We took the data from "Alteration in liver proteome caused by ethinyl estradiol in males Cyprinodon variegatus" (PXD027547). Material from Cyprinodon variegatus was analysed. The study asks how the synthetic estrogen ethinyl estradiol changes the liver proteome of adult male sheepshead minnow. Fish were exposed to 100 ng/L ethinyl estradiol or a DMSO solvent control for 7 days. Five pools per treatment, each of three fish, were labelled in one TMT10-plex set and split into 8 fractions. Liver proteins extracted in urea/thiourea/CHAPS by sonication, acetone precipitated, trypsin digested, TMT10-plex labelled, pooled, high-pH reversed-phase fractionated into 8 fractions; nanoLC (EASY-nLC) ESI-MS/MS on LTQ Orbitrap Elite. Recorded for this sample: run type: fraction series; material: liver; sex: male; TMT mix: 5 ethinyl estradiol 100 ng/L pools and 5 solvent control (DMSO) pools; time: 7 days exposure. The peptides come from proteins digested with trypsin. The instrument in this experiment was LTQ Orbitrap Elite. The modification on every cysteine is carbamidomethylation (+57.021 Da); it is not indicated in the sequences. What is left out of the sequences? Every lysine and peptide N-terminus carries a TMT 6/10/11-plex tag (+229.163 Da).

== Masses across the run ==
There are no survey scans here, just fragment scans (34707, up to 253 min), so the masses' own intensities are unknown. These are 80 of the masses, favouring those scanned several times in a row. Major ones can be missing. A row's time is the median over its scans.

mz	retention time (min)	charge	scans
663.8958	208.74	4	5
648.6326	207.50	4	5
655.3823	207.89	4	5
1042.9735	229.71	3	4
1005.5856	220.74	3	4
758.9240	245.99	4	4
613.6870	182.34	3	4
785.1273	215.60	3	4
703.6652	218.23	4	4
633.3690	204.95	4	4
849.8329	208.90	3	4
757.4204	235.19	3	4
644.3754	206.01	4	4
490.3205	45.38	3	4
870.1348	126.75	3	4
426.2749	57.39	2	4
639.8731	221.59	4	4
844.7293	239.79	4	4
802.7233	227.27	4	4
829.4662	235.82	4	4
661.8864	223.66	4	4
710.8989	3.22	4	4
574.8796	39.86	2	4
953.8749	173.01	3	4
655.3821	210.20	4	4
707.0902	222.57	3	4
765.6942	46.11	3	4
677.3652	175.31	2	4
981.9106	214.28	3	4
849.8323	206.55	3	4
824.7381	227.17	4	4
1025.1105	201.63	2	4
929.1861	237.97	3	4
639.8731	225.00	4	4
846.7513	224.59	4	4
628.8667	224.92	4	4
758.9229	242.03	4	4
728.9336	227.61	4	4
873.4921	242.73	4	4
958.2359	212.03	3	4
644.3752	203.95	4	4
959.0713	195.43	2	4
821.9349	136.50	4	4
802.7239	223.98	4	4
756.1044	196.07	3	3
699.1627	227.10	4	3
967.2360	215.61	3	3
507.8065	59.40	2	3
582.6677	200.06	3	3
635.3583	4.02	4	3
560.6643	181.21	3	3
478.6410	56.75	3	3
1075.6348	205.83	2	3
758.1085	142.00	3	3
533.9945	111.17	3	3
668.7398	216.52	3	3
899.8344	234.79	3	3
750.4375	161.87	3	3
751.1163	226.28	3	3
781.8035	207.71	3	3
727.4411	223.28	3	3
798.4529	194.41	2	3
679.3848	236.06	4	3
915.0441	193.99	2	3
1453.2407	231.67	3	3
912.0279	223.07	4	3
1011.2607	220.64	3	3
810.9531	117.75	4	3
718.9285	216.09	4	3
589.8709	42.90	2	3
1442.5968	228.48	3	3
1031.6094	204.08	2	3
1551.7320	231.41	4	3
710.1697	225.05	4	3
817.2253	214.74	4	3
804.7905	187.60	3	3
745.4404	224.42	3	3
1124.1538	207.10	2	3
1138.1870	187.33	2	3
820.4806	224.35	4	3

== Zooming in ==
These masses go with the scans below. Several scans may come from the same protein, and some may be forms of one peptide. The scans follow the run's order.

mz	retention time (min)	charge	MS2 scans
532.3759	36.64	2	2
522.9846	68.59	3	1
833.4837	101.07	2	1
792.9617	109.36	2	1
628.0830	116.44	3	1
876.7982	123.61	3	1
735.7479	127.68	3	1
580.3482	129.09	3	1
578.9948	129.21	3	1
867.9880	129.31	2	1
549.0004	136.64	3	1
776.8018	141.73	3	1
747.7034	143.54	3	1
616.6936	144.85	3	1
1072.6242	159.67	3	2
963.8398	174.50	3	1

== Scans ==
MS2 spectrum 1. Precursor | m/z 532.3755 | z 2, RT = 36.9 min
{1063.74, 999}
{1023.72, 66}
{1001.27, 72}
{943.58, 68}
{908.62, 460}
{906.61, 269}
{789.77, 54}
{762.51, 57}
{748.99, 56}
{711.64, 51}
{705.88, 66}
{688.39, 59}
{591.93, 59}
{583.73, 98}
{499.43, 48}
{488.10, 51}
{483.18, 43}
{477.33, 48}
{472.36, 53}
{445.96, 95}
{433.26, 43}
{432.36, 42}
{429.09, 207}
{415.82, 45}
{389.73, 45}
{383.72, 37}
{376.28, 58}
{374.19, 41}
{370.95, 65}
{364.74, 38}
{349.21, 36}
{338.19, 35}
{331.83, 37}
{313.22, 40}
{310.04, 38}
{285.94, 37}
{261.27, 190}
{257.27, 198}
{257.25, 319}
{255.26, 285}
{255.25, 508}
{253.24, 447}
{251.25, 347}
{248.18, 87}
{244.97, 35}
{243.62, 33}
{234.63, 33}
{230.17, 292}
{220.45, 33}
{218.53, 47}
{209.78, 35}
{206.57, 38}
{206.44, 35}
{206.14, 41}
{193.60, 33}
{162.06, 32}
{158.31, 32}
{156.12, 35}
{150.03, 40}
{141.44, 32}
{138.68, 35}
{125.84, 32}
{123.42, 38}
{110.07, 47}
Sequences that fit: no reliable match

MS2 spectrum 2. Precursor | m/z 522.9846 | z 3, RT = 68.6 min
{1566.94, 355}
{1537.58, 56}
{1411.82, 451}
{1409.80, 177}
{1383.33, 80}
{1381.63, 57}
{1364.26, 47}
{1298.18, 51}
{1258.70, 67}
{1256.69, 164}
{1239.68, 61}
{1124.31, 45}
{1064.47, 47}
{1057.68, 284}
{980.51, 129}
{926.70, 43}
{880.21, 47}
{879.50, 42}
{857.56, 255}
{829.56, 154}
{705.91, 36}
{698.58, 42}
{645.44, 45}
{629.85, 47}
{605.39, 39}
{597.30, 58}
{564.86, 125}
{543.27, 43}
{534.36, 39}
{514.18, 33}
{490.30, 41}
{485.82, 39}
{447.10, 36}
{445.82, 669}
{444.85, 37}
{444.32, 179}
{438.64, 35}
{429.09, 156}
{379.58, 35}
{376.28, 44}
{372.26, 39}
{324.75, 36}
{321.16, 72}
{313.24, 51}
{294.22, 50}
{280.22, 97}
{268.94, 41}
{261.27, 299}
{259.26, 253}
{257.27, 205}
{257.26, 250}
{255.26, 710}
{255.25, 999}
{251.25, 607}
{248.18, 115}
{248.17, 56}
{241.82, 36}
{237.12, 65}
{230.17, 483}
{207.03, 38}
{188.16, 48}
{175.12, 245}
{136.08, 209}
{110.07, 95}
Sequences that fit: {"KVGNLSATYR": "near certain, 99%"}
Protein: Lamin B1 (A0A3Q2D1P1)
Assignments:
{1566.94, 355} = parent
{1537.58, 56} = ?
{1411.82, 451} = ?
{1409.80, 177} = ?
{1383.33, 80} = ?
{1381.63, 57} = ?
{1364.26, 47} = ?
{1298.18, 51} = ?
{1258.70, 67} = ?
{1256.69, 164} = ?
{1239.68, 61} = ?
{1124.31, 45} = ?
{1064.47, 47} = ?
{1057.68, 284} = b6
{980.51, 129} = y9
{926.70, 43} = ?
{880.21, 47} = ?
{879.50, 42} = ?
{857.56, 255} = b4
{829.56, 154} = a4
{705.91, 36} = ?
{698.58, 42} = ?
{645.44, 45} = ?
{629.85, 47} = ?
{605.39, 39} = ?
{597.30, 58} = y5
{564.86, 125} = b7^2+
{543.27, 43} = ?
{534.36, 39} = ?
{514.18, 33} = ?
{490.30, 41} = ?
{485.82, 39} = b5^2+
{447.10, 36} = ?
{445.82, 669} = ?
{444.85, 37} = ?
{444.32, 179} = ?
{438.64, 35} = ?
{429.09, 156} = ?
{379.58, 35} = ?
{376.28, 44} = ?
{372.26, 39} = b3^2+
{324.75, 36} = ?
{321.16, 72} = y2-NH3
{313.24, 51} = ?
{294.22, 50} = b1^2+
{280.22, 97} = ?
{268.94, 41} = ?
{261.27, 299} = ?
{259.26, 253} = ?
{257.27, 205} = ?
{257.26, 250} = ?
{255.26, 710} = ?
{255.25, 999} = ?
{251.25, 607} = ?
{248.18, 115} = ?
{248.17, 56} = ?
{241.82, 36} = ?
{237.12, 65} = ?
{230.17, 483} = cleaved tag
{207.03, 38} = ?
{188.16, 48} = ?
{175.12, 245} = y1
{136.08, 209} = imm. Y
{110.07, 95} = ?

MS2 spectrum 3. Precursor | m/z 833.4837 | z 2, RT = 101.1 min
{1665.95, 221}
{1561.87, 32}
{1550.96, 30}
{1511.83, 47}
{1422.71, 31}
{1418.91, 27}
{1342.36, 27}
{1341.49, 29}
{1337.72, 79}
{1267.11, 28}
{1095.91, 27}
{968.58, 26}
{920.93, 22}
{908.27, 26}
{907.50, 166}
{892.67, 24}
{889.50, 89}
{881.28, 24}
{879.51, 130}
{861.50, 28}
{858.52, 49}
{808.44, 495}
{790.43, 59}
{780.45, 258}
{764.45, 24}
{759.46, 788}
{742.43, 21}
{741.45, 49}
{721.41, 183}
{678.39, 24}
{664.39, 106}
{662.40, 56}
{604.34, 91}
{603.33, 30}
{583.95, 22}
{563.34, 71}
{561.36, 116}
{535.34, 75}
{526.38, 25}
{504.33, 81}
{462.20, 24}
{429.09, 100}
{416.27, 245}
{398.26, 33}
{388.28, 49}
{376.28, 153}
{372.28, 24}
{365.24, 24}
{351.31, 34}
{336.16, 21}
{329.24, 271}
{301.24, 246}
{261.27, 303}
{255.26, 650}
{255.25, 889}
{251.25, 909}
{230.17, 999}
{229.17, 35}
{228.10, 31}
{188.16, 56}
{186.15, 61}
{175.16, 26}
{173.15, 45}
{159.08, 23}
Sequences that fit: {"VSFTGSVPTGQK": "near certain, 99%"}
Protein: Aldehyde dehydrogenase 9 family, member A1b (A0A3Q2CZ46)
Assignments:
{1665.95, 221} = parent
{1561.87, 32} = ?
{1550.96, 30} = ?
{1511.83, 47} = ?
{1422.71, 31} = ?
{1418.91, 27} = ?
{1342.36, 27} = ?
{1341.49, 29} = ?
{1337.72, 79} = y11
{1267.11, 28} = ?
{1095.91, 27} = ?
{968.58, 26} = ?
{920.93, 22} = ?
{908.27, 26} = ?
{907.50, 166} = b7
{892.67, 24} = ?
{889.50, 89} = b7-H2O
{881.28, 24} = ?
{879.51, 130} = a7
{861.50, 28} = ?
{858.52, 49} = y6
{808.44, 495} = b6
{790.43, 59} = b6-H2O
{780.45, 258} = a6
{764.45, 24} = ?
{759.46, 788} = y5
{742.43, 21} = y5-NH3
{741.45, 49} = y5-H2O
{721.41, 183} = b5
{678.39, 24} = ?
{664.39, 106} = b4
{662.40, 56} = y4
{604.34, 91} = ?
{603.33, 30} = ?
{583.95, 22} = ?
{563.34, 71} = b3
{561.36, 116} = y3
{535.34, 75} = a3
{526.38, 25} = ?
{504.33, 81} = y2
{462.20, 24} = ?
{429.09, 100} = ?
{416.27, 245} = b2
{398.26, 33} = b2-H2O
{388.28, 49} = a2
{376.28, 153} = y1
{372.28, 24} = ?
{365.24, 24} = ?
{351.31, 34} = ?
{336.16, 21} = SFT internal
{329.24, 271} = b1
{301.24, 246} = a1
{261.27, 303} = ?
{255.26, 650} = ?
{255.25, 889} = ?
{251.25, 909} = ?
{230.17, 999} = cleaved tag
{229.17, 35} = ?
{228.10, 31} = ?
{188.16, 56} = ?
{186.15, 61} = ?
{175.16, 26} = ?
{173.15, 45} = ?
{159.08, 23} = ?

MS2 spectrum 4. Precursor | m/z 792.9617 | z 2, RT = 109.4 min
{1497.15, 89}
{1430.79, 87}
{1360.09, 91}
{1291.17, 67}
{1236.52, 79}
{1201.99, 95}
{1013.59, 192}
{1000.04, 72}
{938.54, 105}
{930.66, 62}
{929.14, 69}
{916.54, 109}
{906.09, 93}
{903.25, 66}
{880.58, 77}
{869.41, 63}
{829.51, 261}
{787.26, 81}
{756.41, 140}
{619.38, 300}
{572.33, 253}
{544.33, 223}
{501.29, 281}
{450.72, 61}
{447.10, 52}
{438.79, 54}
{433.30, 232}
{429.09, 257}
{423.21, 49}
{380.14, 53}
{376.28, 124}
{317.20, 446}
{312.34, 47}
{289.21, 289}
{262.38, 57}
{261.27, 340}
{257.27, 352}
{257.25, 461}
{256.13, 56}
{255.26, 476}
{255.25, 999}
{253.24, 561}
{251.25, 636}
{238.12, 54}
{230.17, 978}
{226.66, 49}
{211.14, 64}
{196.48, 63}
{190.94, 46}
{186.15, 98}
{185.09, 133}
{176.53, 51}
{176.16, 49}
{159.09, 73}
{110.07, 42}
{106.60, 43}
Sequences that fit: {"SPSAPSPLWGK": "near certain, 99%"}
Protein: Dol-P-Man:Man(5)GlcNAc(2)-PP-Dol alpha-1,3-mannosyltransferase (A0A3Q2DE59)
Assignments:
{1497.15, 89} = ?
{1430.79, 87} = ?
{1360.09, 91} = ?
{1291.17, 67} = ?
{1236.52, 79} = ?
{1201.99, 95} = ?
{1013.59, 192} = y7
{1000.04, 72} = ?
{938.54, 105} = ?
{930.66, 62} = ?
{929.14, 69} = ?
{916.54, 109} = y6
{906.09, 93} = ?
{903.25, 66} = ?
{880.58, 77} = ?
{869.41, 63} = ?
{829.51, 261} = y5
{787.26, 81} = ?
{756.41, 140} = b6
{619.38, 300} = y3
{572.33, 253} = b4
{544.33, 223} = a4
{501.29, 281} = b3
{450.72, 61} = ?
{447.10, 52} = ?
{438.79, 54} = ?
{433.30, 232} = y2
{429.09, 257} = ?
{423.21, 49} = ?
{380.14, 53} = ?
{376.28, 124} = y1
{317.20, 446} = b1
{312.34, 47} = ?
{289.21, 289} = a1
{262.38, 57} = ?
{261.27, 340} = ?
{257.27, 352} = ?
{257.25, 461} = ?
{256.13, 56} = PSA internal
{255.26, 476} = ?
{255.25, 999} = ?
{253.24, 561} = ?
{251.25, 636} = ?
{238.12, 54} = PSA-H2O internal
{230.17, 978} = cleaved tag
{226.66, 49} = ?
{211.14, 64} = ?
{196.48, 63} = ?
{190.94, 46} = ?
{186.15, 98} = ?
{185.09, 133} = ?
{176.53, 51} = ?
{176.16, 49} = ?
{159.09, 73} = imm. W
{110.07, 42} = ?
{106.60, 43} = ?

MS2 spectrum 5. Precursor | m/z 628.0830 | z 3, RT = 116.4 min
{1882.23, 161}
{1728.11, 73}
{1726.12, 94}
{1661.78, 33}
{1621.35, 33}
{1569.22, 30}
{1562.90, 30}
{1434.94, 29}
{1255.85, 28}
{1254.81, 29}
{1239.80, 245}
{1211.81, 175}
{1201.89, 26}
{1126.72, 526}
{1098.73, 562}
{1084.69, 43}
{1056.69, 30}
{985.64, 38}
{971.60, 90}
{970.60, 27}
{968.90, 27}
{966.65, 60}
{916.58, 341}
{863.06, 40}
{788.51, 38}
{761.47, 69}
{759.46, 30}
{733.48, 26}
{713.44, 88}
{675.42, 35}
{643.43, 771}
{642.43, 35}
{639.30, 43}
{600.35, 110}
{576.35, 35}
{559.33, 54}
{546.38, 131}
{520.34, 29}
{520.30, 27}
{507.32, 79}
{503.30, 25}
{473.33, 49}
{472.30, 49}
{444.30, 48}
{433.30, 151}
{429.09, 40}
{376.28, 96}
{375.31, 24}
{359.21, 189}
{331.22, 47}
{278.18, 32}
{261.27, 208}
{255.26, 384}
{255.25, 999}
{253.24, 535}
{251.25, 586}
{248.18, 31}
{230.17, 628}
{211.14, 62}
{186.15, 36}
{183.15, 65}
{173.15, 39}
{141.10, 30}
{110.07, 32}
Sequences that fit: {"EISKPLIPLGK": "near certain, 99%"}
Protein: Eukaryotic translation initiation factor 4 gamma 1 (A0A3Q2DMG8)
Assignments:
{1882.23, 161} = parent
{1728.11, 73} = ?
{1726.12, 94} = ?
{1661.78, 33} = ?
{1621.35, 33} = ?
{1569.22, 30} = ?
{1562.90, 30} = ?
{1434.94, 29} = ?
{1255.85, 28} = ?
{1254.81, 29} = ?
{1239.80, 245} = b7
{1211.81, 175} = a7
{1201.89, 26} = ?
{1126.72, 526} = b6
{1098.73, 562} = a6
{1084.69, 43} = ?
{1056.69, 30} = ?
{985.64, 38} = ?
{971.60, 90} = ?
{970.60, 27} = ?
{968.90, 27} = ?
{966.65, 60} = y7
{916.58, 341} = b4
{863.06, 40} = ?
{788.51, 38} = ?
{761.47, 69} = ?
{759.46, 30} = ?
{733.48, 26} = ?
{713.44, 88} = ?
{675.42, 35} = ?
{643.43, 771} = y4
{642.43, 35} = ?
{639.30, 43} = ?
{600.35, 110} = ?
{576.35, 35} = ?
{559.33, 54} = b3
{546.38, 131} = y3
{520.34, 29} = ?
{520.30, 27} = ?
{507.32, 79} = b5^2+
{503.30, 25} = ?
{473.33, 49} = ?
{472.30, 49} = b2
{444.30, 48} = a2
{433.30, 151} = y2
{429.09, 40} = ?
{376.28, 96} = y1
{375.31, 24} = ?
{359.21, 189} = b1
{331.22, 47} = a1
{278.18, 32} = ?
{261.27, 208} = ?
{255.26, 384} = ?
{255.25, 999} = ?
{253.24, 535} = ?
{251.25, 586} = ?
{248.18, 31} = ?
{230.17, 628} = cleaved tag
{211.14, 62} = ?
{186.15, 36} = ?
{183.15, 65} = ?
{173.15, 39} = ?
{141.10, 30} = ?
{110.07, 32} = ?

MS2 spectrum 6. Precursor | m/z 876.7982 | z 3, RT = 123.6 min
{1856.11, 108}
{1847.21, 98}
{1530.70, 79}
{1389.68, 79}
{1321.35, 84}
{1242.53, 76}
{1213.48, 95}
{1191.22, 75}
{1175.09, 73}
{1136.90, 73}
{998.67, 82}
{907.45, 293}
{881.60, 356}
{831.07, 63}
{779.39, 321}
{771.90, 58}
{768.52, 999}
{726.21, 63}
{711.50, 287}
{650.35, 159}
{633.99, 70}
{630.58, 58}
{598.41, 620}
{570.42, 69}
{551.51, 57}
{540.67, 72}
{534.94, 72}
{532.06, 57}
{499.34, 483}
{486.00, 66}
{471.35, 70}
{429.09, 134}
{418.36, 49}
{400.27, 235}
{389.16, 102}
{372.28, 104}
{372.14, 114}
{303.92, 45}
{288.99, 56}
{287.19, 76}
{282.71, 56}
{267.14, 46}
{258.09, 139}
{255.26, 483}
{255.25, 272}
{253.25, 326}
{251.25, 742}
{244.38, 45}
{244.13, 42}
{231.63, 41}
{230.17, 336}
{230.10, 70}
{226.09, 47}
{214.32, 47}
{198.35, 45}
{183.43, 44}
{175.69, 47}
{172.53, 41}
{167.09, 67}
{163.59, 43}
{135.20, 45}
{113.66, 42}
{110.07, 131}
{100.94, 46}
Sequences that fit: {"GLVVLGIPCNQFGHQENCK": "near certain, 99%"}
Protein: Glutathione peroxidase (A0A3Q2C6F1)
Assignments:
{1856.11, 108} = ?
{1847.21, 98} = ?
{1530.70, 79} = ?
{1389.68, 79} = ?
{1321.35, 84} = ?
{1242.53, 76} = ?
{1213.48, 95} = ?
{1191.22, 75} = ?
{1175.09, 73} = ?
{1136.90, 73} = ?
{998.67, 82} = ?
{907.45, 293} = y5
{881.60, 356} = b7
{831.07, 63} = ?
{779.39, 321} = y4
{771.90, 58} = ?
{768.52, 999} = b6
{726.21, 63} = ?
{711.50, 287} = b5
{650.35, 159} = y3
{633.99, 70} = ?
{630.58, 58} = ?
{598.41, 620} = b4
{570.42, 69} = a4
{551.51, 57} = ?
{540.67, 72} = ?
{534.94, 72} = ?
{532.06, 57} = ?
{499.34, 483} = b3
{486.00, 66} = ?
{471.35, 70} = a3
{429.09, 134} = ?
{418.36, 49} = ?
{400.27, 235} = b2
{389.16, 102} = ?
{372.28, 104} = a2
{372.14, 114} = PCN internal
{303.92, 45} = ?
{288.99, 56} = ?
{287.19, 76} = b1
{282.71, 56} = ?
{267.14, 46} = ?
{258.09, 139} = PC internal
{255.26, 483} = ?
{255.25, 272} = ?
{253.25, 326} = ?
{251.25, 742} = ?
{244.38, 45} = ?
{244.13, 42} = ?
{231.63, 41} = ?
{230.17, 336} = cleaved tag
{230.10, 70} = PC-CO internal
{226.09, 47} = ?
{214.32, 47} = ?
{198.35, 45} = ?
{183.43, 44} = ?
{175.69, 47} = ?
{172.53, 41} = ?
{167.09, 67} = ?
{163.59, 43} = ?
{135.20, 45} = ?
{113.66, 42} = ?
{110.07, 131} = imm. H
{100.94, 46} = ?

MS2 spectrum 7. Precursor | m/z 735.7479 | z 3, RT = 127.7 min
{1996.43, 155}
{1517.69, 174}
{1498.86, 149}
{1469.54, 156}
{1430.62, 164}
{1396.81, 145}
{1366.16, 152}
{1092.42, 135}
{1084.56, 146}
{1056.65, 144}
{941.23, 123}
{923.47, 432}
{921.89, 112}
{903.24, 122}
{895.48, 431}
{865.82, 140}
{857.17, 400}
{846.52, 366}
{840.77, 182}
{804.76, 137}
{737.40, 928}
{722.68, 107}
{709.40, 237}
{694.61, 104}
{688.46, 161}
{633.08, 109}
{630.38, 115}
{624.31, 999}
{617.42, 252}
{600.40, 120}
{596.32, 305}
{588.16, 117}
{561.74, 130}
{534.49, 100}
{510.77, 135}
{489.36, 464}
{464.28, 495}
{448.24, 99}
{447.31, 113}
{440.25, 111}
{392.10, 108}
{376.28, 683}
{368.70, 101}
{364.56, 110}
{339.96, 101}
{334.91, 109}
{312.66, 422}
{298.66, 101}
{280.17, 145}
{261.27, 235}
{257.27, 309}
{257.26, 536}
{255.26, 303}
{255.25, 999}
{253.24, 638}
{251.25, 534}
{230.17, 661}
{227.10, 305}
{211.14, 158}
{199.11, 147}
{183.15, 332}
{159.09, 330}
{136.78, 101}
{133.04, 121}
Sequences that fit: {"PHCLWPEPLSAAQLK": "near certain, 99%"}
Protein: Cholinephosphotransferase 1 (A0A3Q2D1W2)
Assignments:
{1996.43, 155} = ?
{1517.69, 174} = ?
{1498.86, 149} = ?
{1469.54, 156} = ?
{1430.62, 164} = ?
{1396.81, 145} = ?
{1366.16, 152} = ?
{1092.42, 135} = ?
{1084.56, 146} = ?
{1056.65, 144} = y8
{941.23, 123} = ?
{923.47, 432} = b5
{921.89, 112} = ?
{903.24, 122} = ?
{895.48, 431} = a5
{865.82, 140} = ?
{857.17, 400} = ?
{846.52, 366} = y6
{840.77, 182} = ?
{804.76, 137} = ?
{737.40, 928} = b4
{722.68, 107} = ?
{709.40, 237} = a4
{694.61, 104} = ?
{688.46, 161} = y4
{633.08, 109} = ?
{630.38, 115} = ?
{624.31, 999} = b3
{617.42, 252} = y3
{600.40, 120} = y3-NH3
{596.32, 305} = a3
{588.16, 117} = ?
{561.74, 130} = ?
{534.49, 100} = ?
{510.77, 135} = b6^2+
{489.36, 464} = y2
{464.28, 495} = b2
{448.24, 99} = ?
{447.31, 113} = ?
{440.25, 111} = ?
{392.10, 108} = ?
{376.28, 683} = y1
{368.70, 101} = ?
{364.56, 110} = ?
{339.96, 101} = ?
{334.91, 109} = ?
{312.66, 422} = b3^2+
{298.66, 101} = ?
{280.17, 145} = ?
{261.27, 235} = ?
{257.27, 309} = ?
{257.26, 536} = ?
{255.26, 303} = ?
{255.25, 999} = ?
{253.24, 638} = ?
{251.25, 534} = ?
{230.17, 661} = cleaved tag
{227.10, 305} = ?
{211.14, 158} = ?
{199.11, 147} = ?
{183.15, 332} = ?
{159.09, 330} = imm. W
{136.78, 101} = ?
{133.04, 121} = imm. C(cam)

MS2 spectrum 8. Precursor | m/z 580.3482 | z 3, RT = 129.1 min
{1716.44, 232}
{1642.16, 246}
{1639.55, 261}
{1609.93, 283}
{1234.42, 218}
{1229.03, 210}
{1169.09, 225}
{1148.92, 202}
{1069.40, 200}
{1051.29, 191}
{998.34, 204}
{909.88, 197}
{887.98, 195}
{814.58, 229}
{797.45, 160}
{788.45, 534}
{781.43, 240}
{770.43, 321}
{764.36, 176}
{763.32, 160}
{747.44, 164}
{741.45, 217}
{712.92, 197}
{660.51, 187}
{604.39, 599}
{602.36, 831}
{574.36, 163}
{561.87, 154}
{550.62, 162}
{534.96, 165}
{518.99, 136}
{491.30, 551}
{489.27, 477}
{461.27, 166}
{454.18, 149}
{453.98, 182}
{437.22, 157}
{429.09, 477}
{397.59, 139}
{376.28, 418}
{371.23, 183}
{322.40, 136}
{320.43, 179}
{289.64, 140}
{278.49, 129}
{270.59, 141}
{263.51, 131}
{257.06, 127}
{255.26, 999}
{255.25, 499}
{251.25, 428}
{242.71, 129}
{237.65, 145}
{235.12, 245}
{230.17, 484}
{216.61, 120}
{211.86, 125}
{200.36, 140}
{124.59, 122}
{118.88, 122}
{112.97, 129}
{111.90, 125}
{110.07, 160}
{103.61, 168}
Sequences that fit: {"MGALVSLPHLDK": "near certain, 99%"}
Protein: Aldehyde dehydrogenase 9 family, member A1b (A0A3Q2CZ46)
Assignments:
{1716.44, 232} = ?
{1642.16, 246} = ?
{1639.55, 261} = ?
{1609.93, 283} = ?
{1234.42, 218} = ?
{1229.03, 210} = ?
{1169.09, 225} = ?
{1148.92, 202} = ?
{1069.40, 200} = ?
{1051.29, 191} = ?
{998.34, 204} = ?
{909.88, 197} = ?
{887.98, 195} = ?
{814.58, 229} = ?
{797.45, 160} = ?
{788.45, 534} = b6
{781.43, 240} = ?
{770.43, 321} = ?
{764.36, 176} = ?
{763.32, 160} = ?
{747.44, 164} = ?
{741.45, 217} = y4
{712.92, 197} = ?
{660.51, 187} = ?
{604.39, 599} = y3
{602.36, 831} = b4
{574.36, 163} = a4
{561.87, 154} = ?
{550.62, 162} = ?
{534.96, 165} = ?
{518.99, 136} = ?
{491.30, 551} = y2
{489.27, 477} = b3
{461.27, 166} = a3
{454.18, 149} = ?
{453.98, 182} = ?
{437.22, 157} = ?
{429.09, 477} = ?
{397.59, 139} = ?
{376.28, 418} = y1
{371.23, 183} = y4^2+
{322.40, 136} = ?
{320.43, 179} = ?
{289.64, 140} = ?
{278.49, 129} = ?
{270.59, 141} = ?
{263.51, 131} = ?
{257.06, 127} = ?
{255.26, 999} = ?
{255.25, 499} = ?
{251.25, 428} = ?
{242.71, 129} = ?
{237.65, 145} = ?
{235.12, 245} = ?
{230.17, 484} = cleaved tag
{216.61, 120} = ?
{211.86, 125} = ?
{200.36, 140} = ?
{124.59, 122} = ?
{118.88, 122} = ?
{112.97, 129} = ?
{111.90, 125} = ?
{110.07, 160} = imm. H
{103.61, 168} = ?

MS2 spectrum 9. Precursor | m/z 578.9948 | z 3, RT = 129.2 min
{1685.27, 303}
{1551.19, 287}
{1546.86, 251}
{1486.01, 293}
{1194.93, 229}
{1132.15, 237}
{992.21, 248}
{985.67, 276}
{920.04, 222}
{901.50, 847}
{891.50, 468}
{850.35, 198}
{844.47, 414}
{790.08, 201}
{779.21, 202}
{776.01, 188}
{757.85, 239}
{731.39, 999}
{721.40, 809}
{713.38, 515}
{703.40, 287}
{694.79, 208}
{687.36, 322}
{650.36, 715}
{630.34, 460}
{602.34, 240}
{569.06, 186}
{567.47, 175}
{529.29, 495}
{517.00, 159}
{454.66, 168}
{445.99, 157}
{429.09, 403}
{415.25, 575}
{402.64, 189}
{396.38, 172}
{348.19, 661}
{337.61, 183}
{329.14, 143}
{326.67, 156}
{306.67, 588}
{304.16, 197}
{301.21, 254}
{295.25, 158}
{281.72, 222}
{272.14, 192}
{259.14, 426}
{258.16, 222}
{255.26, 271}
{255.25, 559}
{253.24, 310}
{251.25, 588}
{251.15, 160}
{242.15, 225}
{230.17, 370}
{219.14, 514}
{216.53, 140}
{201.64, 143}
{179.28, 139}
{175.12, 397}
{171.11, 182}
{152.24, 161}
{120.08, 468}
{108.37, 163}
Sequences that fit: {"ANNTTLGLAAGVFTR": "near certain, 99%"}
Protein: Aldehyde dehydrogenase 9 family, member A1b (A0A3Q2CZ46)
Assignments:
{1685.27, 303} = ?
{1551.19, 287} = ?
{1546.86, 251} = ?
{1486.01, 293} = ?
{1194.93, 229} = ?
{1132.15, 237} = ?
{992.21, 248} = ?
{985.67, 276} = ?
{920.04, 222} = ?
{901.50, 847} = b7
{891.50, 468} = y9
{850.35, 198} = ?
{844.47, 414} = b6
{790.08, 201} = ?
{779.21, 202} = ?
{776.01, 188} = ?
{757.85, 239} = ?
{731.39, 999} = b5
{721.40, 809} = y7
{713.38, 515} = b5-H2O
{703.40, 287} = y7-H2O
{694.79, 208} = ?
{687.36, 322} = ?
{650.36, 715} = y6
{630.34, 460} = b4
{602.34, 240} = ?
{569.06, 186} = ?
{567.47, 175} = ?
{529.29, 495} = b3
{517.00, 159} = ?
{454.66, 168} = ?
{445.99, 157} = ?
{429.09, 403} = ?
{415.25, 575} = b2
{402.64, 189} = ?
{396.38, 172} = ?
{348.19, 661} = ?
{337.61, 183} = ?
{329.14, 143} = ?
{326.67, 156} = ?
{306.67, 588} = ?
{304.16, 197} = GVF internal
{301.21, 254} = b1
{295.25, 158} = ?
{281.72, 222} = ?
{272.14, 192} = ?
{259.14, 426} = y2-NH3
{258.16, 222} = y2-H2O
{255.26, 271} = ?
{255.25, 559} = ?
{253.24, 310} = ?
{251.25, 588} = ?
{251.15, 160} = ?
{242.15, 225} = GLA internal
{230.17, 370} = cleaved tag
{219.14, 514} = ?
{216.53, 140} = ?
{201.64, 143} = ?
{179.28, 139} = ?
{175.12, 397} = y1
{171.11, 182} = LG internal
{152.24, 161} = ?
{120.08, 468} = imm. F
{108.37, 163} = ?

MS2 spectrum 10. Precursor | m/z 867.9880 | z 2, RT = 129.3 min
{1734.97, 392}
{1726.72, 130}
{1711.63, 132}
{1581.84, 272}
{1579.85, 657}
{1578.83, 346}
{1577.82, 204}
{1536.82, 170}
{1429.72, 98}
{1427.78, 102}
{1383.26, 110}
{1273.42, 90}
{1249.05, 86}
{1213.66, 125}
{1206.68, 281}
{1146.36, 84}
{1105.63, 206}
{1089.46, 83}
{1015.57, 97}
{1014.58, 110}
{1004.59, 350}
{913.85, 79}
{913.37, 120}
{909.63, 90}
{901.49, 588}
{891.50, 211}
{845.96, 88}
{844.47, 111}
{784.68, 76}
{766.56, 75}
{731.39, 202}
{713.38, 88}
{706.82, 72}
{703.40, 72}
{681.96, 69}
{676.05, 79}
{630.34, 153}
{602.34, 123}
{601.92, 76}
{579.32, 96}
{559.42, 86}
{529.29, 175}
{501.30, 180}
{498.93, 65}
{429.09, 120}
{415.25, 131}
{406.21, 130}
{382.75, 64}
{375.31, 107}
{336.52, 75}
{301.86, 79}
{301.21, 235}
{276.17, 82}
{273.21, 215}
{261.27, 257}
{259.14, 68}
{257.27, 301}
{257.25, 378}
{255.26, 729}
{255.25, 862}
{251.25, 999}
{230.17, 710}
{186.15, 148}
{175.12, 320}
Same neutral mass as scan 9, in a different charge state and at about the same time. The peaks in common include that scan's b2, b3, b4, b5, b6, b7, y1 and y9.
Sequences that fit: {"ANNTTLGLAAGVFTR": "near certain, 99%"}
Protein: Aldehyde dehydrogenase 9 family, member A1b (A0A3Q2CZ46)
Assignments:
{1734.97, 392} = parent
{1726.72, 130} = ?
{1711.63, 132} = ?
{1581.84, 272} = ?
{1579.85, 657} = ?
{1578.83, 346} = ?
{1577.82, 204} = ?
{1536.82, 170} = ?
{1429.72, 98} = ?
{1427.78, 102} = ?
{1383.26, 110} = ?
{1273.42, 90} = ?
{1249.05, 86} = ?
{1213.66, 125} = b11
{1206.68, 281} = y12
{1146.36, 84} = ?
{1105.63, 206} = y11
{1089.46, 83} = ?
{1015.57, 97} = ?
{1014.58, 110} = b8
{1004.59, 350} = y10
{913.85, 79} = ?
{913.37, 120} = ?
{909.63, 90} = ?
{901.49, 588} = b7
{891.50, 211} = y9
{845.96, 88} = ?
{844.47, 111} = b6
{784.68, 76} = ?
{766.56, 75} = ?
{731.39, 202} = b5
{713.38, 88} = b5-H2O
{706.82, 72} = ?
{703.40, 72} = a5
{681.96, 69} = ?
{676.05, 79} = ?
{630.34, 153} = b4
{602.34, 123} = a4
{601.92, 76} = ?
{579.32, 96} = y5
{559.42, 86} = ?
{529.29, 175} = b3
{501.30, 180} = a3
{498.93, 65} = ?
{429.09, 120} = ?
{415.25, 131} = b2
{406.21, 130} = y3-NH3
{382.75, 64} = ?
{375.31, 107} = ?
{336.52, 75} = ?
{301.86, 79} = ?
{301.21, 235} = b1
{276.17, 82} = y2
{273.21, 215} = a1
{261.27, 257} = ?
{259.14, 68} = y2-NH3
{257.27, 301} = ?
{257.25, 378} = ?
{255.26, 729} = ?
{255.25, 862} = ?
{251.25, 999} = ?
{230.17, 710} = cleaved tag
{186.15, 148} = ?
{175.12, 320} = y1

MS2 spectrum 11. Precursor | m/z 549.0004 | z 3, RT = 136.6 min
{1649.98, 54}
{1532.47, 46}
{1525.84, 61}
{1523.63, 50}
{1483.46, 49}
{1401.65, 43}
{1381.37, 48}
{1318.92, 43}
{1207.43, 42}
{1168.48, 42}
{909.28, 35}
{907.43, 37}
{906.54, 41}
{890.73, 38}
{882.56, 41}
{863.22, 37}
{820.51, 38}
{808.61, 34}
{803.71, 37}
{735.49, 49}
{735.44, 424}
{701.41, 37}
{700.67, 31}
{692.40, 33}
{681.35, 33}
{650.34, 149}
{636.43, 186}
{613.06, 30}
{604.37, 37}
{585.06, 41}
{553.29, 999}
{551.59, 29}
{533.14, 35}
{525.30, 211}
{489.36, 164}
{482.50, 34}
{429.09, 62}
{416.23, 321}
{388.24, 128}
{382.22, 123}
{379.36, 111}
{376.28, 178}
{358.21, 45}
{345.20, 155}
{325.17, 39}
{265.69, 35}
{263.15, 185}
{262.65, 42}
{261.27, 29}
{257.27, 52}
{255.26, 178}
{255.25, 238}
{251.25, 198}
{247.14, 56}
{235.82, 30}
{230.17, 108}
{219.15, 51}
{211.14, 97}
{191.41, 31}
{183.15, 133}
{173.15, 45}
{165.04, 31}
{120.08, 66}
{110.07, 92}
Sequences that fit: {"DAHPLFVFLK": "near certain, 99%"}
Protein: Glutathione peroxidase (A0A3Q2C6F1)
Assignments:
{1649.98, 54} = ?
{1532.47, 46} = ?
{1525.84, 61} = ?
{1523.63, 50} = ?
{1483.46, 49} = ?
{1401.65, 43} = ?
{1381.37, 48} = ?
{1318.92, 43} = ?
{1207.43, 42} = ?
{1168.48, 42} = ?
{909.28, 35} = ?
{907.43, 37} = ?
{906.54, 41} = ?
{890.73, 38} = ?
{882.56, 41} = y5
{863.22, 37} = ?
{820.51, 38} = ?
{808.61, 34} = ?
{803.71, 37} = ?
{735.49, 49} = y4
{735.44, 424} = ?
{701.41, 37} = ?
{700.67, 31} = ?
{692.40, 33} = ?
{681.35, 33} = ?
{650.34, 149} = b4
{636.43, 186} = y3
{613.06, 30} = ?
{604.37, 37} = ?
{585.06, 41} = ?
{553.29, 999} = b3
{551.59, 29} = ?
{533.14, 35} = ?
{525.30, 211} = a3
{489.36, 164} = y2
{482.50, 34} = ?
{429.09, 62} = ?
{416.23, 321} = b2
{388.24, 128} = a2
{382.22, 123} = b5^2+
{379.36, 111} = ?
{376.28, 178} = y1
{358.21, 45} = PLF internal
{345.20, 155} = b1
{325.17, 39} = ?
{265.69, 35} = ?
{263.15, 185} = ?
{262.65, 42} = ?
{261.27, 29} = ?
{257.27, 52} = ?
{255.26, 178} = ?
{255.25, 238} = ?
{251.25, 198} = ?
{247.14, 56} = FV internal
{235.82, 30} = ?
{230.17, 108} = cleaved tag
{219.15, 51} = FV-CO internal
{211.14, 97} = PL internal
{191.41, 31} = ?
{183.15, 133} = PL-CO internal
{173.15, 45} = ?
{165.04, 31} = ?
{120.08, 66} = imm. F
{110.07, 92} = imm. H

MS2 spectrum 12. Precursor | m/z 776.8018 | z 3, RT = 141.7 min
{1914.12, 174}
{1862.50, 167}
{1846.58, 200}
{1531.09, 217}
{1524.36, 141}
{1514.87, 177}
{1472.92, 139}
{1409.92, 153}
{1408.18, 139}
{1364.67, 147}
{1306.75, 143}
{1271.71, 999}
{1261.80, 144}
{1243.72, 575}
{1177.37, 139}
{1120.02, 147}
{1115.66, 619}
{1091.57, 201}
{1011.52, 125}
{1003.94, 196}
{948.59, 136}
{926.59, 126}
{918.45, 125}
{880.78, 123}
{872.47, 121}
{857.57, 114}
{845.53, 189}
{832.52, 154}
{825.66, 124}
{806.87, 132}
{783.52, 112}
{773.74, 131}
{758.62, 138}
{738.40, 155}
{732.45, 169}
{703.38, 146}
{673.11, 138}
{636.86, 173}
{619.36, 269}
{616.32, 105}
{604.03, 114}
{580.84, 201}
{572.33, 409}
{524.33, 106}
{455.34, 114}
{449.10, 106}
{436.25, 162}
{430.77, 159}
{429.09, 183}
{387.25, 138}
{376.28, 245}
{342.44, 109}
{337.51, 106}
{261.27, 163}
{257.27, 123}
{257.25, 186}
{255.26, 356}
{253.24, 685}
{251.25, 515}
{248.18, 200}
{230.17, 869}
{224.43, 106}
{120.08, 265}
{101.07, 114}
Sequences that fit: {"KGESPWQVLLLNEK": "near certain, 99%"}
Protein: Vitamin K-dependent protein C (A0A3Q2DFD0)
Assignments:
{1914.12, 174} = ?
{1862.50, 167} = ?
{1846.58, 200} = ?
{1531.09, 217} = ?
{1524.36, 141} = ?
{1514.87, 177} = ?
{1472.92, 139} = ?
{1409.92, 153} = ?
{1408.18, 139} = ?
{1364.67, 147} = ?
{1306.75, 143} = ?
{1271.71, 999} = b7
{1261.80, 144} = ?
{1243.72, 575} = a7
{1177.37, 139} = ?
{1120.02, 147} = ?
{1115.66, 619} = ?
{1091.57, 201} = ?
{1011.52, 125} = ?
{1003.94, 196} = ?
{948.59, 136} = ?
{926.59, 126} = ?
{918.45, 125} = ?
{880.78, 123} = ?
{872.47, 121} = ?
{857.57, 114} = ?
{845.53, 189} = y5
{832.52, 154} = ?
{825.66, 124} = ?
{806.87, 132} = ?
{783.52, 112} = ?
{773.74, 131} = ?
{758.62, 138} = ?
{738.40, 155} = ?
{732.45, 169} = y4
{703.38, 146} = ?
{673.11, 138} = ?
{636.86, 173} = ?
{619.36, 269} = y3
{616.32, 105} = ?
{604.03, 114} = ?
{580.84, 201} = ?
{572.33, 409} = b6^2+
{524.33, 106} = ?
{455.34, 114} = ?
{449.10, 106} = ?
{436.25, 162} = ?
{430.77, 159} = b4^2+
{429.09, 183} = ?
{387.25, 138} = b3^2+
{376.28, 245} = y1
{342.44, 109} = ?
{337.51, 106} = ?
{261.27, 163} = ?
{257.27, 123} = ?
{257.25, 186} = ?
{255.26, 356} = ?
{253.24, 685} = ?
{251.25, 515} = ?
{248.18, 200} = ?
{230.17, 869} = cleaved tag
{224.43, 106} = ?
{120.08, 265} = ?
{101.07, 114} = imm. Q

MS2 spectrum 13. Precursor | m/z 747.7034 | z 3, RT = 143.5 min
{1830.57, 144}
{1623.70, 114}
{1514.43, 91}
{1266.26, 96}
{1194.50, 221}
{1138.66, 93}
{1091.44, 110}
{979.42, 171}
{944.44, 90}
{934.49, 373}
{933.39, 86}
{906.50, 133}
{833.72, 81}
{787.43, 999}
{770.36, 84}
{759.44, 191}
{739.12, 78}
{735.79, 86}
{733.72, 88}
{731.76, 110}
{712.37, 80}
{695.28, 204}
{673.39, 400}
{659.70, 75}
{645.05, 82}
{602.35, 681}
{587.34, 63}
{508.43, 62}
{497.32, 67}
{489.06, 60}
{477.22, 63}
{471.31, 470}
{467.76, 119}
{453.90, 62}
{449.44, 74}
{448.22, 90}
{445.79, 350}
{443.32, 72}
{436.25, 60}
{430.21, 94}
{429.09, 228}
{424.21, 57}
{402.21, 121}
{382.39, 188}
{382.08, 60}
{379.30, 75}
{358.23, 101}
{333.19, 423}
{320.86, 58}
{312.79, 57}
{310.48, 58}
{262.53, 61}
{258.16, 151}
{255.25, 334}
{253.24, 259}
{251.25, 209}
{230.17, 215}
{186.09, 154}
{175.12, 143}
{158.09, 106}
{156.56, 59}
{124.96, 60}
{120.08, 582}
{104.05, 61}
Sequences that fit: {"GALMANFLSQGQVCSN(deam)GTR": "near certain, 99%"}
Protein: Aldehyde dehydrogenase 9 family, member A1b (A0A3Q2CZ46)
Assignments:
{1830.57, 144} = ?
{1623.70, 114} = ?
{1514.43, 91} = ?
{1266.26, 96} = ?
{1194.50, 221} = ?
{1138.66, 93} = ?
{1091.44, 110} = ?
{979.42, 171} = y9
{944.44, 90} = ?
{934.49, 373} = b7
{933.39, 86} = ?
{906.50, 133} = a7
{833.72, 81} = ?
{787.43, 999} = b6
{770.36, 84} = ?
{759.44, 191} = a6
{739.12, 78} = ?
{735.79, 86} = ?
{733.72, 88} = ?
{731.76, 110} = ?
{712.37, 80} = ?
{695.28, 204} = y6
{673.39, 400} = b5
{659.70, 75} = ?
{645.05, 82} = ?
{602.35, 681} = b4
{587.34, 63} = ?
{508.43, 62} = ?
{497.32, 67} = ?
{489.06, 60} = ?
{477.22, 63} = ?
{471.31, 470} = b3
{467.76, 119} = ?
{453.90, 62} = ?
{449.44, 74} = ?
{448.22, 90} = y4
{445.79, 350} = ?
{443.32, 72} = a3
{436.25, 60} = ?
{430.21, 94} = y4-H2O
{429.09, 228} = ?
{424.21, 57} = ?
{402.21, 121} = ?
{382.39, 188} = ?
{382.08, 60} = ?
{379.30, 75} = ?
{358.23, 101} = b2
{333.19, 423} = y3
{320.86, 58} = ?
{312.79, 57} = ?
{310.48, 58} = ?
{262.53, 61} = ?
{258.16, 151} = y2-H2O
{255.25, 334} = ?
{253.24, 259} = ?
{251.25, 209} = ?
{230.17, 215} = cleaved tag
{186.09, 154} = AN internal
{175.12, 143} = y1
{158.09, 106} = y1-NH3
{156.56, 59} = ?
{124.96, 60} = ?
{120.08, 582} = imm. F
{104.05, 61} = imm. M

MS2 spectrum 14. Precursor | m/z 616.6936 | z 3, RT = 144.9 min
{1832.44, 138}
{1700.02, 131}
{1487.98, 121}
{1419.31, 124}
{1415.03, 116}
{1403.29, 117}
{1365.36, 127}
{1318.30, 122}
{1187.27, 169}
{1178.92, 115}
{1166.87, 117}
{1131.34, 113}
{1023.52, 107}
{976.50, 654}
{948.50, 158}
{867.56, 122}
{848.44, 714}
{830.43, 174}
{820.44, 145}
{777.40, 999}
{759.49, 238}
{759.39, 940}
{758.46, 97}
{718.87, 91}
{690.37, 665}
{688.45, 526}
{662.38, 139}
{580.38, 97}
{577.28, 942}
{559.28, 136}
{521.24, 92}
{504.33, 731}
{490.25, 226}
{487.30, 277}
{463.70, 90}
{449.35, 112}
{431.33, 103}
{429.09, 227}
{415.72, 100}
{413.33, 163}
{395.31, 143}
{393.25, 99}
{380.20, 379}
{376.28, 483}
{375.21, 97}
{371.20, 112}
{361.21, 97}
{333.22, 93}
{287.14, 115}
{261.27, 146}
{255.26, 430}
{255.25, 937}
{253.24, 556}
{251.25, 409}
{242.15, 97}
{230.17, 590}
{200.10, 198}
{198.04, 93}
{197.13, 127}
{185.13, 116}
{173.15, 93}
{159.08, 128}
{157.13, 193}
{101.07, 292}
Sequences that fit: {"MESLSAQLAALQK": "near certain, 99%"}
Protein: Lamin B1 (A0A3Q2D1P1)
Assignments:
{1832.44, 138} = ?
{1700.02, 131} = ?
{1487.98, 121} = ?
{1419.31, 124} = ?
{1415.03, 116} = ?
{1403.29, 117} = ?
{1365.36, 127} = ?
{1318.30, 122} = ?
{1187.27, 169} = ?
{1178.92, 115} = ?
{1166.87, 117} = ?
{1131.34, 113} = ?
{1023.52, 107} = ?
{976.50, 654} = b7
{948.50, 158} = a7
{867.56, 122} = ?
{848.44, 714} = b6
{830.43, 174} = b6-H2O
{820.44, 145} = a6
{777.40, 999} = b5
{759.49, 238} = y5
{759.39, 940} = b5-H2O
{758.46, 97} = ?
{718.87, 91} = ?
{690.37, 665} = b4
{688.45, 526} = y4
{662.38, 139} = a4
{580.38, 97} = ?
{577.28, 942} = b3
{559.28, 136} = b3-H2O
{521.24, 92} = ?
{504.33, 731} = y2
{490.25, 226} = b2
{487.30, 277} = y2-NH3
{463.70, 90} = ?
{449.35, 112} = ?
{431.33, 103} = ?
{429.09, 227} = ?
{415.72, 100} = ?
{413.33, 163} = ?
{395.31, 143} = ?
{393.25, 99} = ?
{380.20, 379} = ?
{376.28, 483} = y1
{375.21, 97} = ?
{371.20, 112} = ?
{361.21, 97} = b1
{333.22, 93} = a1
{287.14, 115} = SAQ internal
{261.27, 146} = ?
{255.26, 430} = ?
{255.25, 937} = ?
{253.24, 556} = ?
{251.25, 409} = ?
{242.15, 97} = QL internal
{230.17, 590} = cleaved tag
{200.10, 198} = AQ internal
{198.04, 93} = ?
{197.13, 127} = ?
{185.13, 116} = LA internal
{173.15, 93} = ?
{159.08, 128} = SA internal
{157.13, 193} = LA-CO internal
{101.07, 292} = imm. Q

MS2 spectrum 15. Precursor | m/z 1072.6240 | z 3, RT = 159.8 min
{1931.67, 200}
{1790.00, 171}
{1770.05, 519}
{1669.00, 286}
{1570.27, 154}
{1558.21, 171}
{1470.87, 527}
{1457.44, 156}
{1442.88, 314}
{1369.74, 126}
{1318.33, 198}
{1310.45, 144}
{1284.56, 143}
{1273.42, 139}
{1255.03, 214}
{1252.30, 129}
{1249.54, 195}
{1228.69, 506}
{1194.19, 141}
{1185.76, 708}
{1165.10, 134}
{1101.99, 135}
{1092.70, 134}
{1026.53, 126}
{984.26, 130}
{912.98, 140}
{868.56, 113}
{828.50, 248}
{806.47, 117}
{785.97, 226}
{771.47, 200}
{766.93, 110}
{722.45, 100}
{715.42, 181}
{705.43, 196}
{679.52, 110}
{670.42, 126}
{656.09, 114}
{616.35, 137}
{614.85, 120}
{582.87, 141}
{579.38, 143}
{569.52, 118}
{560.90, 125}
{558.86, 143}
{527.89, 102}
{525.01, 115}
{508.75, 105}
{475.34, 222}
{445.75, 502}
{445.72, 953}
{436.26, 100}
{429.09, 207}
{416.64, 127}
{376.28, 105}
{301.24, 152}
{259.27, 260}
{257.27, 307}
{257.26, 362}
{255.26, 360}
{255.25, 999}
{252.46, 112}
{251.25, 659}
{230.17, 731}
Sequences that fit: {"VETGVLKPGMVVTFAPPNLTTEVK via the M+1 peak": "very likely, 90%"}
Protein: Elongation factor 1-alpha (A0A3Q2EEE5)
Assignments:
{1931.67, 200} = ?
{1790.00, 171} = ?
{1770.05, 519} = b13
{1669.00, 286} = b12
{1570.27, 154} = ?
{1558.21, 171} = ?
{1470.87, 527} = b10
{1457.44, 156} = ?
{1442.88, 314} = a10
{1369.74, 126} = ?
{1318.33, 198} = ?
{1310.45, 144} = ?
{1284.56, 143} = ?
{1273.42, 139} = ?
{1255.03, 214} = ?
{1252.30, 129} = ?
{1249.54, 195} = ?
{1228.69, 506} = ?
{1194.19, 141} = y18^2+
{1185.76, 708} = b7
{1165.10, 134} = ?
{1101.99, 135} = ?
{1092.70, 134} = ?
{1026.53, 126} = ?
{984.26, 130} = ?
{912.98, 140} = ?
{868.56, 113} = ?
{828.50, 248} = b6
{806.47, 117} = y5
{785.97, 226} = ?
{771.47, 200} = ?
{766.93, 110} = ?
{722.45, 100} = ?
{715.42, 181} = b5
{705.43, 196} = y4
{679.52, 110} = ?
{670.42, 126} = b9^2+
{656.09, 114} = ?
{616.35, 137} = b4
{614.85, 120} = ?
{582.87, 141} = ?
{579.38, 143} = ?
{569.52, 118} = ?
{560.90, 125} = ?
{558.86, 143} = ?
{527.89, 102} = ?
{525.01, 115} = ?
{508.75, 105} = ?
{475.34, 222} = y2
{445.75, 502} = ?
{445.72, 953} = ?
{436.26, 100} = ?
{429.09, 207} = ?
{416.64, 127} = ?
{376.28, 105} = y1
{301.24, 152} = a1
{259.27, 260} = ?
{257.27, 307} = ?
{257.26, 362} = ?
{255.26, 360} = ?
{255.25, 999} = ?
{252.46, 112} = ?
{251.25, 659} = ?
{230.17, 731} = cleaved tag

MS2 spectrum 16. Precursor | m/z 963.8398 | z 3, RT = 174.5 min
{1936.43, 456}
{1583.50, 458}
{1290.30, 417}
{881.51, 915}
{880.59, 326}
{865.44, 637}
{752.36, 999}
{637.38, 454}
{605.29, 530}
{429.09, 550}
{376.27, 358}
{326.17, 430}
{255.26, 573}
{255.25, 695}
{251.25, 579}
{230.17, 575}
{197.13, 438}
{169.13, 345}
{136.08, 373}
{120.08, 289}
Sequences that fit: {"AGSCFINNYNITPVEVPFGGFK": "very likely, 90%"}
Protein: Aldehyde dehydrogenase 9 family, member A1b (A0A3Q2CZ46)
Assignments:
{1936.43, 456} = ?
{1583.50, 458} = ?
{1290.30, 417} = ?
{881.51, 915} = y6
{880.59, 326} = ?
{865.44, 637} = b6
{752.36, 999} = b5
{637.38, 454} = y4
{605.29, 530} = b4
{429.09, 550} = ?
{376.27, 358} = y1
{326.17, 430} = PVE internal
{255.26, 573} = ?
{255.25, 695} = ?
{251.25, 579} = ?
{230.17, 575} = cleaved tag
{197.13, 438} = PV internal
{169.13, 345} = PV-CO internal
{136.08, 373} = imm. Y
{120.08, 289} = imm. F

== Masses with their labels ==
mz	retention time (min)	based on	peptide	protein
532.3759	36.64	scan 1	not assigned	-
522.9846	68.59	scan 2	KVGNLSATYR	Lamin B1 (A0A3Q2D1P1)
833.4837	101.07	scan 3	VSFTGSVPTGQK	Aldehyde dehydrogenase 9 family, member A1b (A0A3Q2CZ46)
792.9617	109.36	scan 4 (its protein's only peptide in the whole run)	SPSAPSPLWGK	Dol-P-Man:Man(5)GlcNAc(2)-PP-Dol alpha-1,3-mannosyltransferase (A0A3Q2DE59) (rests on one peptide)
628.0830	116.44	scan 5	EISKPLIPLGK	Eukaryotic translation initiation factor 4 gamma 1 (A0A3Q2DMG8)
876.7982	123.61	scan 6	GLVVLGIPCNQFGHQENCK	Glutathione peroxidase (A0A3Q2C6F1)
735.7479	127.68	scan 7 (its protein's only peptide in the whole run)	PHCLWPEPLSAAQLK	Cholinephosphotransferase 1 (A0A3Q2D1W2) (rests on one peptide)
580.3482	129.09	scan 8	MGALVSLPHLDK	Aldehyde dehydrogenase 9 family, member A1b (A0A3Q2CZ46)
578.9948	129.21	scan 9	ANNTTLGLAAGVFTR	Aldehyde dehydrogenase 9 family, member A1b (A0A3Q2CZ46)
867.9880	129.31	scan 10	ANNTTLGLAAGVFTR	Aldehyde dehydrogenase 9 family, member A1b (A0A3Q2CZ46)
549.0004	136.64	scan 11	DAHPLFVFLK	Glutathione peroxidase (A0A3Q2C6F1)
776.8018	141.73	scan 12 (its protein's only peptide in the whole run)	KGESPWQVLLLNEK	Vitamin K-dependent protein C (A0A3Q2DFD0) (rests on one peptide)
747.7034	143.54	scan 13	GALMANFLSQGQVCSN(deam)GTR	Aldehyde dehydrogenase 9 family, member A1b (A0A3Q2CZ46)
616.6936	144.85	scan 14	MESLSAQLAALQK	Lamin B1 (A0A3Q2D1P1)
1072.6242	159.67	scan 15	VETGVLKPGMVVTFAPPNLTTEVK via the M+1 peak	Elongation factor 1-alpha (A0A3Q2EEE5)
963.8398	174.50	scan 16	AGSCFINNYNITPVEVPFGGFK	Aldehyde dehydrogenase 9 family, member A1b (A0A3Q2CZ46)

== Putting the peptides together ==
- Scans 2 and 14: 2 peptides of Lamin B1 (A0A3Q2D1P1). These scans cover residues 297-309 and 472-481 of its 578 residues.
- Scans 3, 8, 9, 10, 13 and 16: 5 peptides of Aldehyde dehydrogenase 9 family, member A1b (A0A3Q2CZ46). These scans cover residues 247-258, 294-312, 346-357, 431-445 and 459-480 of its 513 residues.
- Scans 6 and 11: 2 peptides of Glutathione peroxidase (A0A3Q2C6F1). These scans cover residues 54-72 and 105-114 of its 180 residues.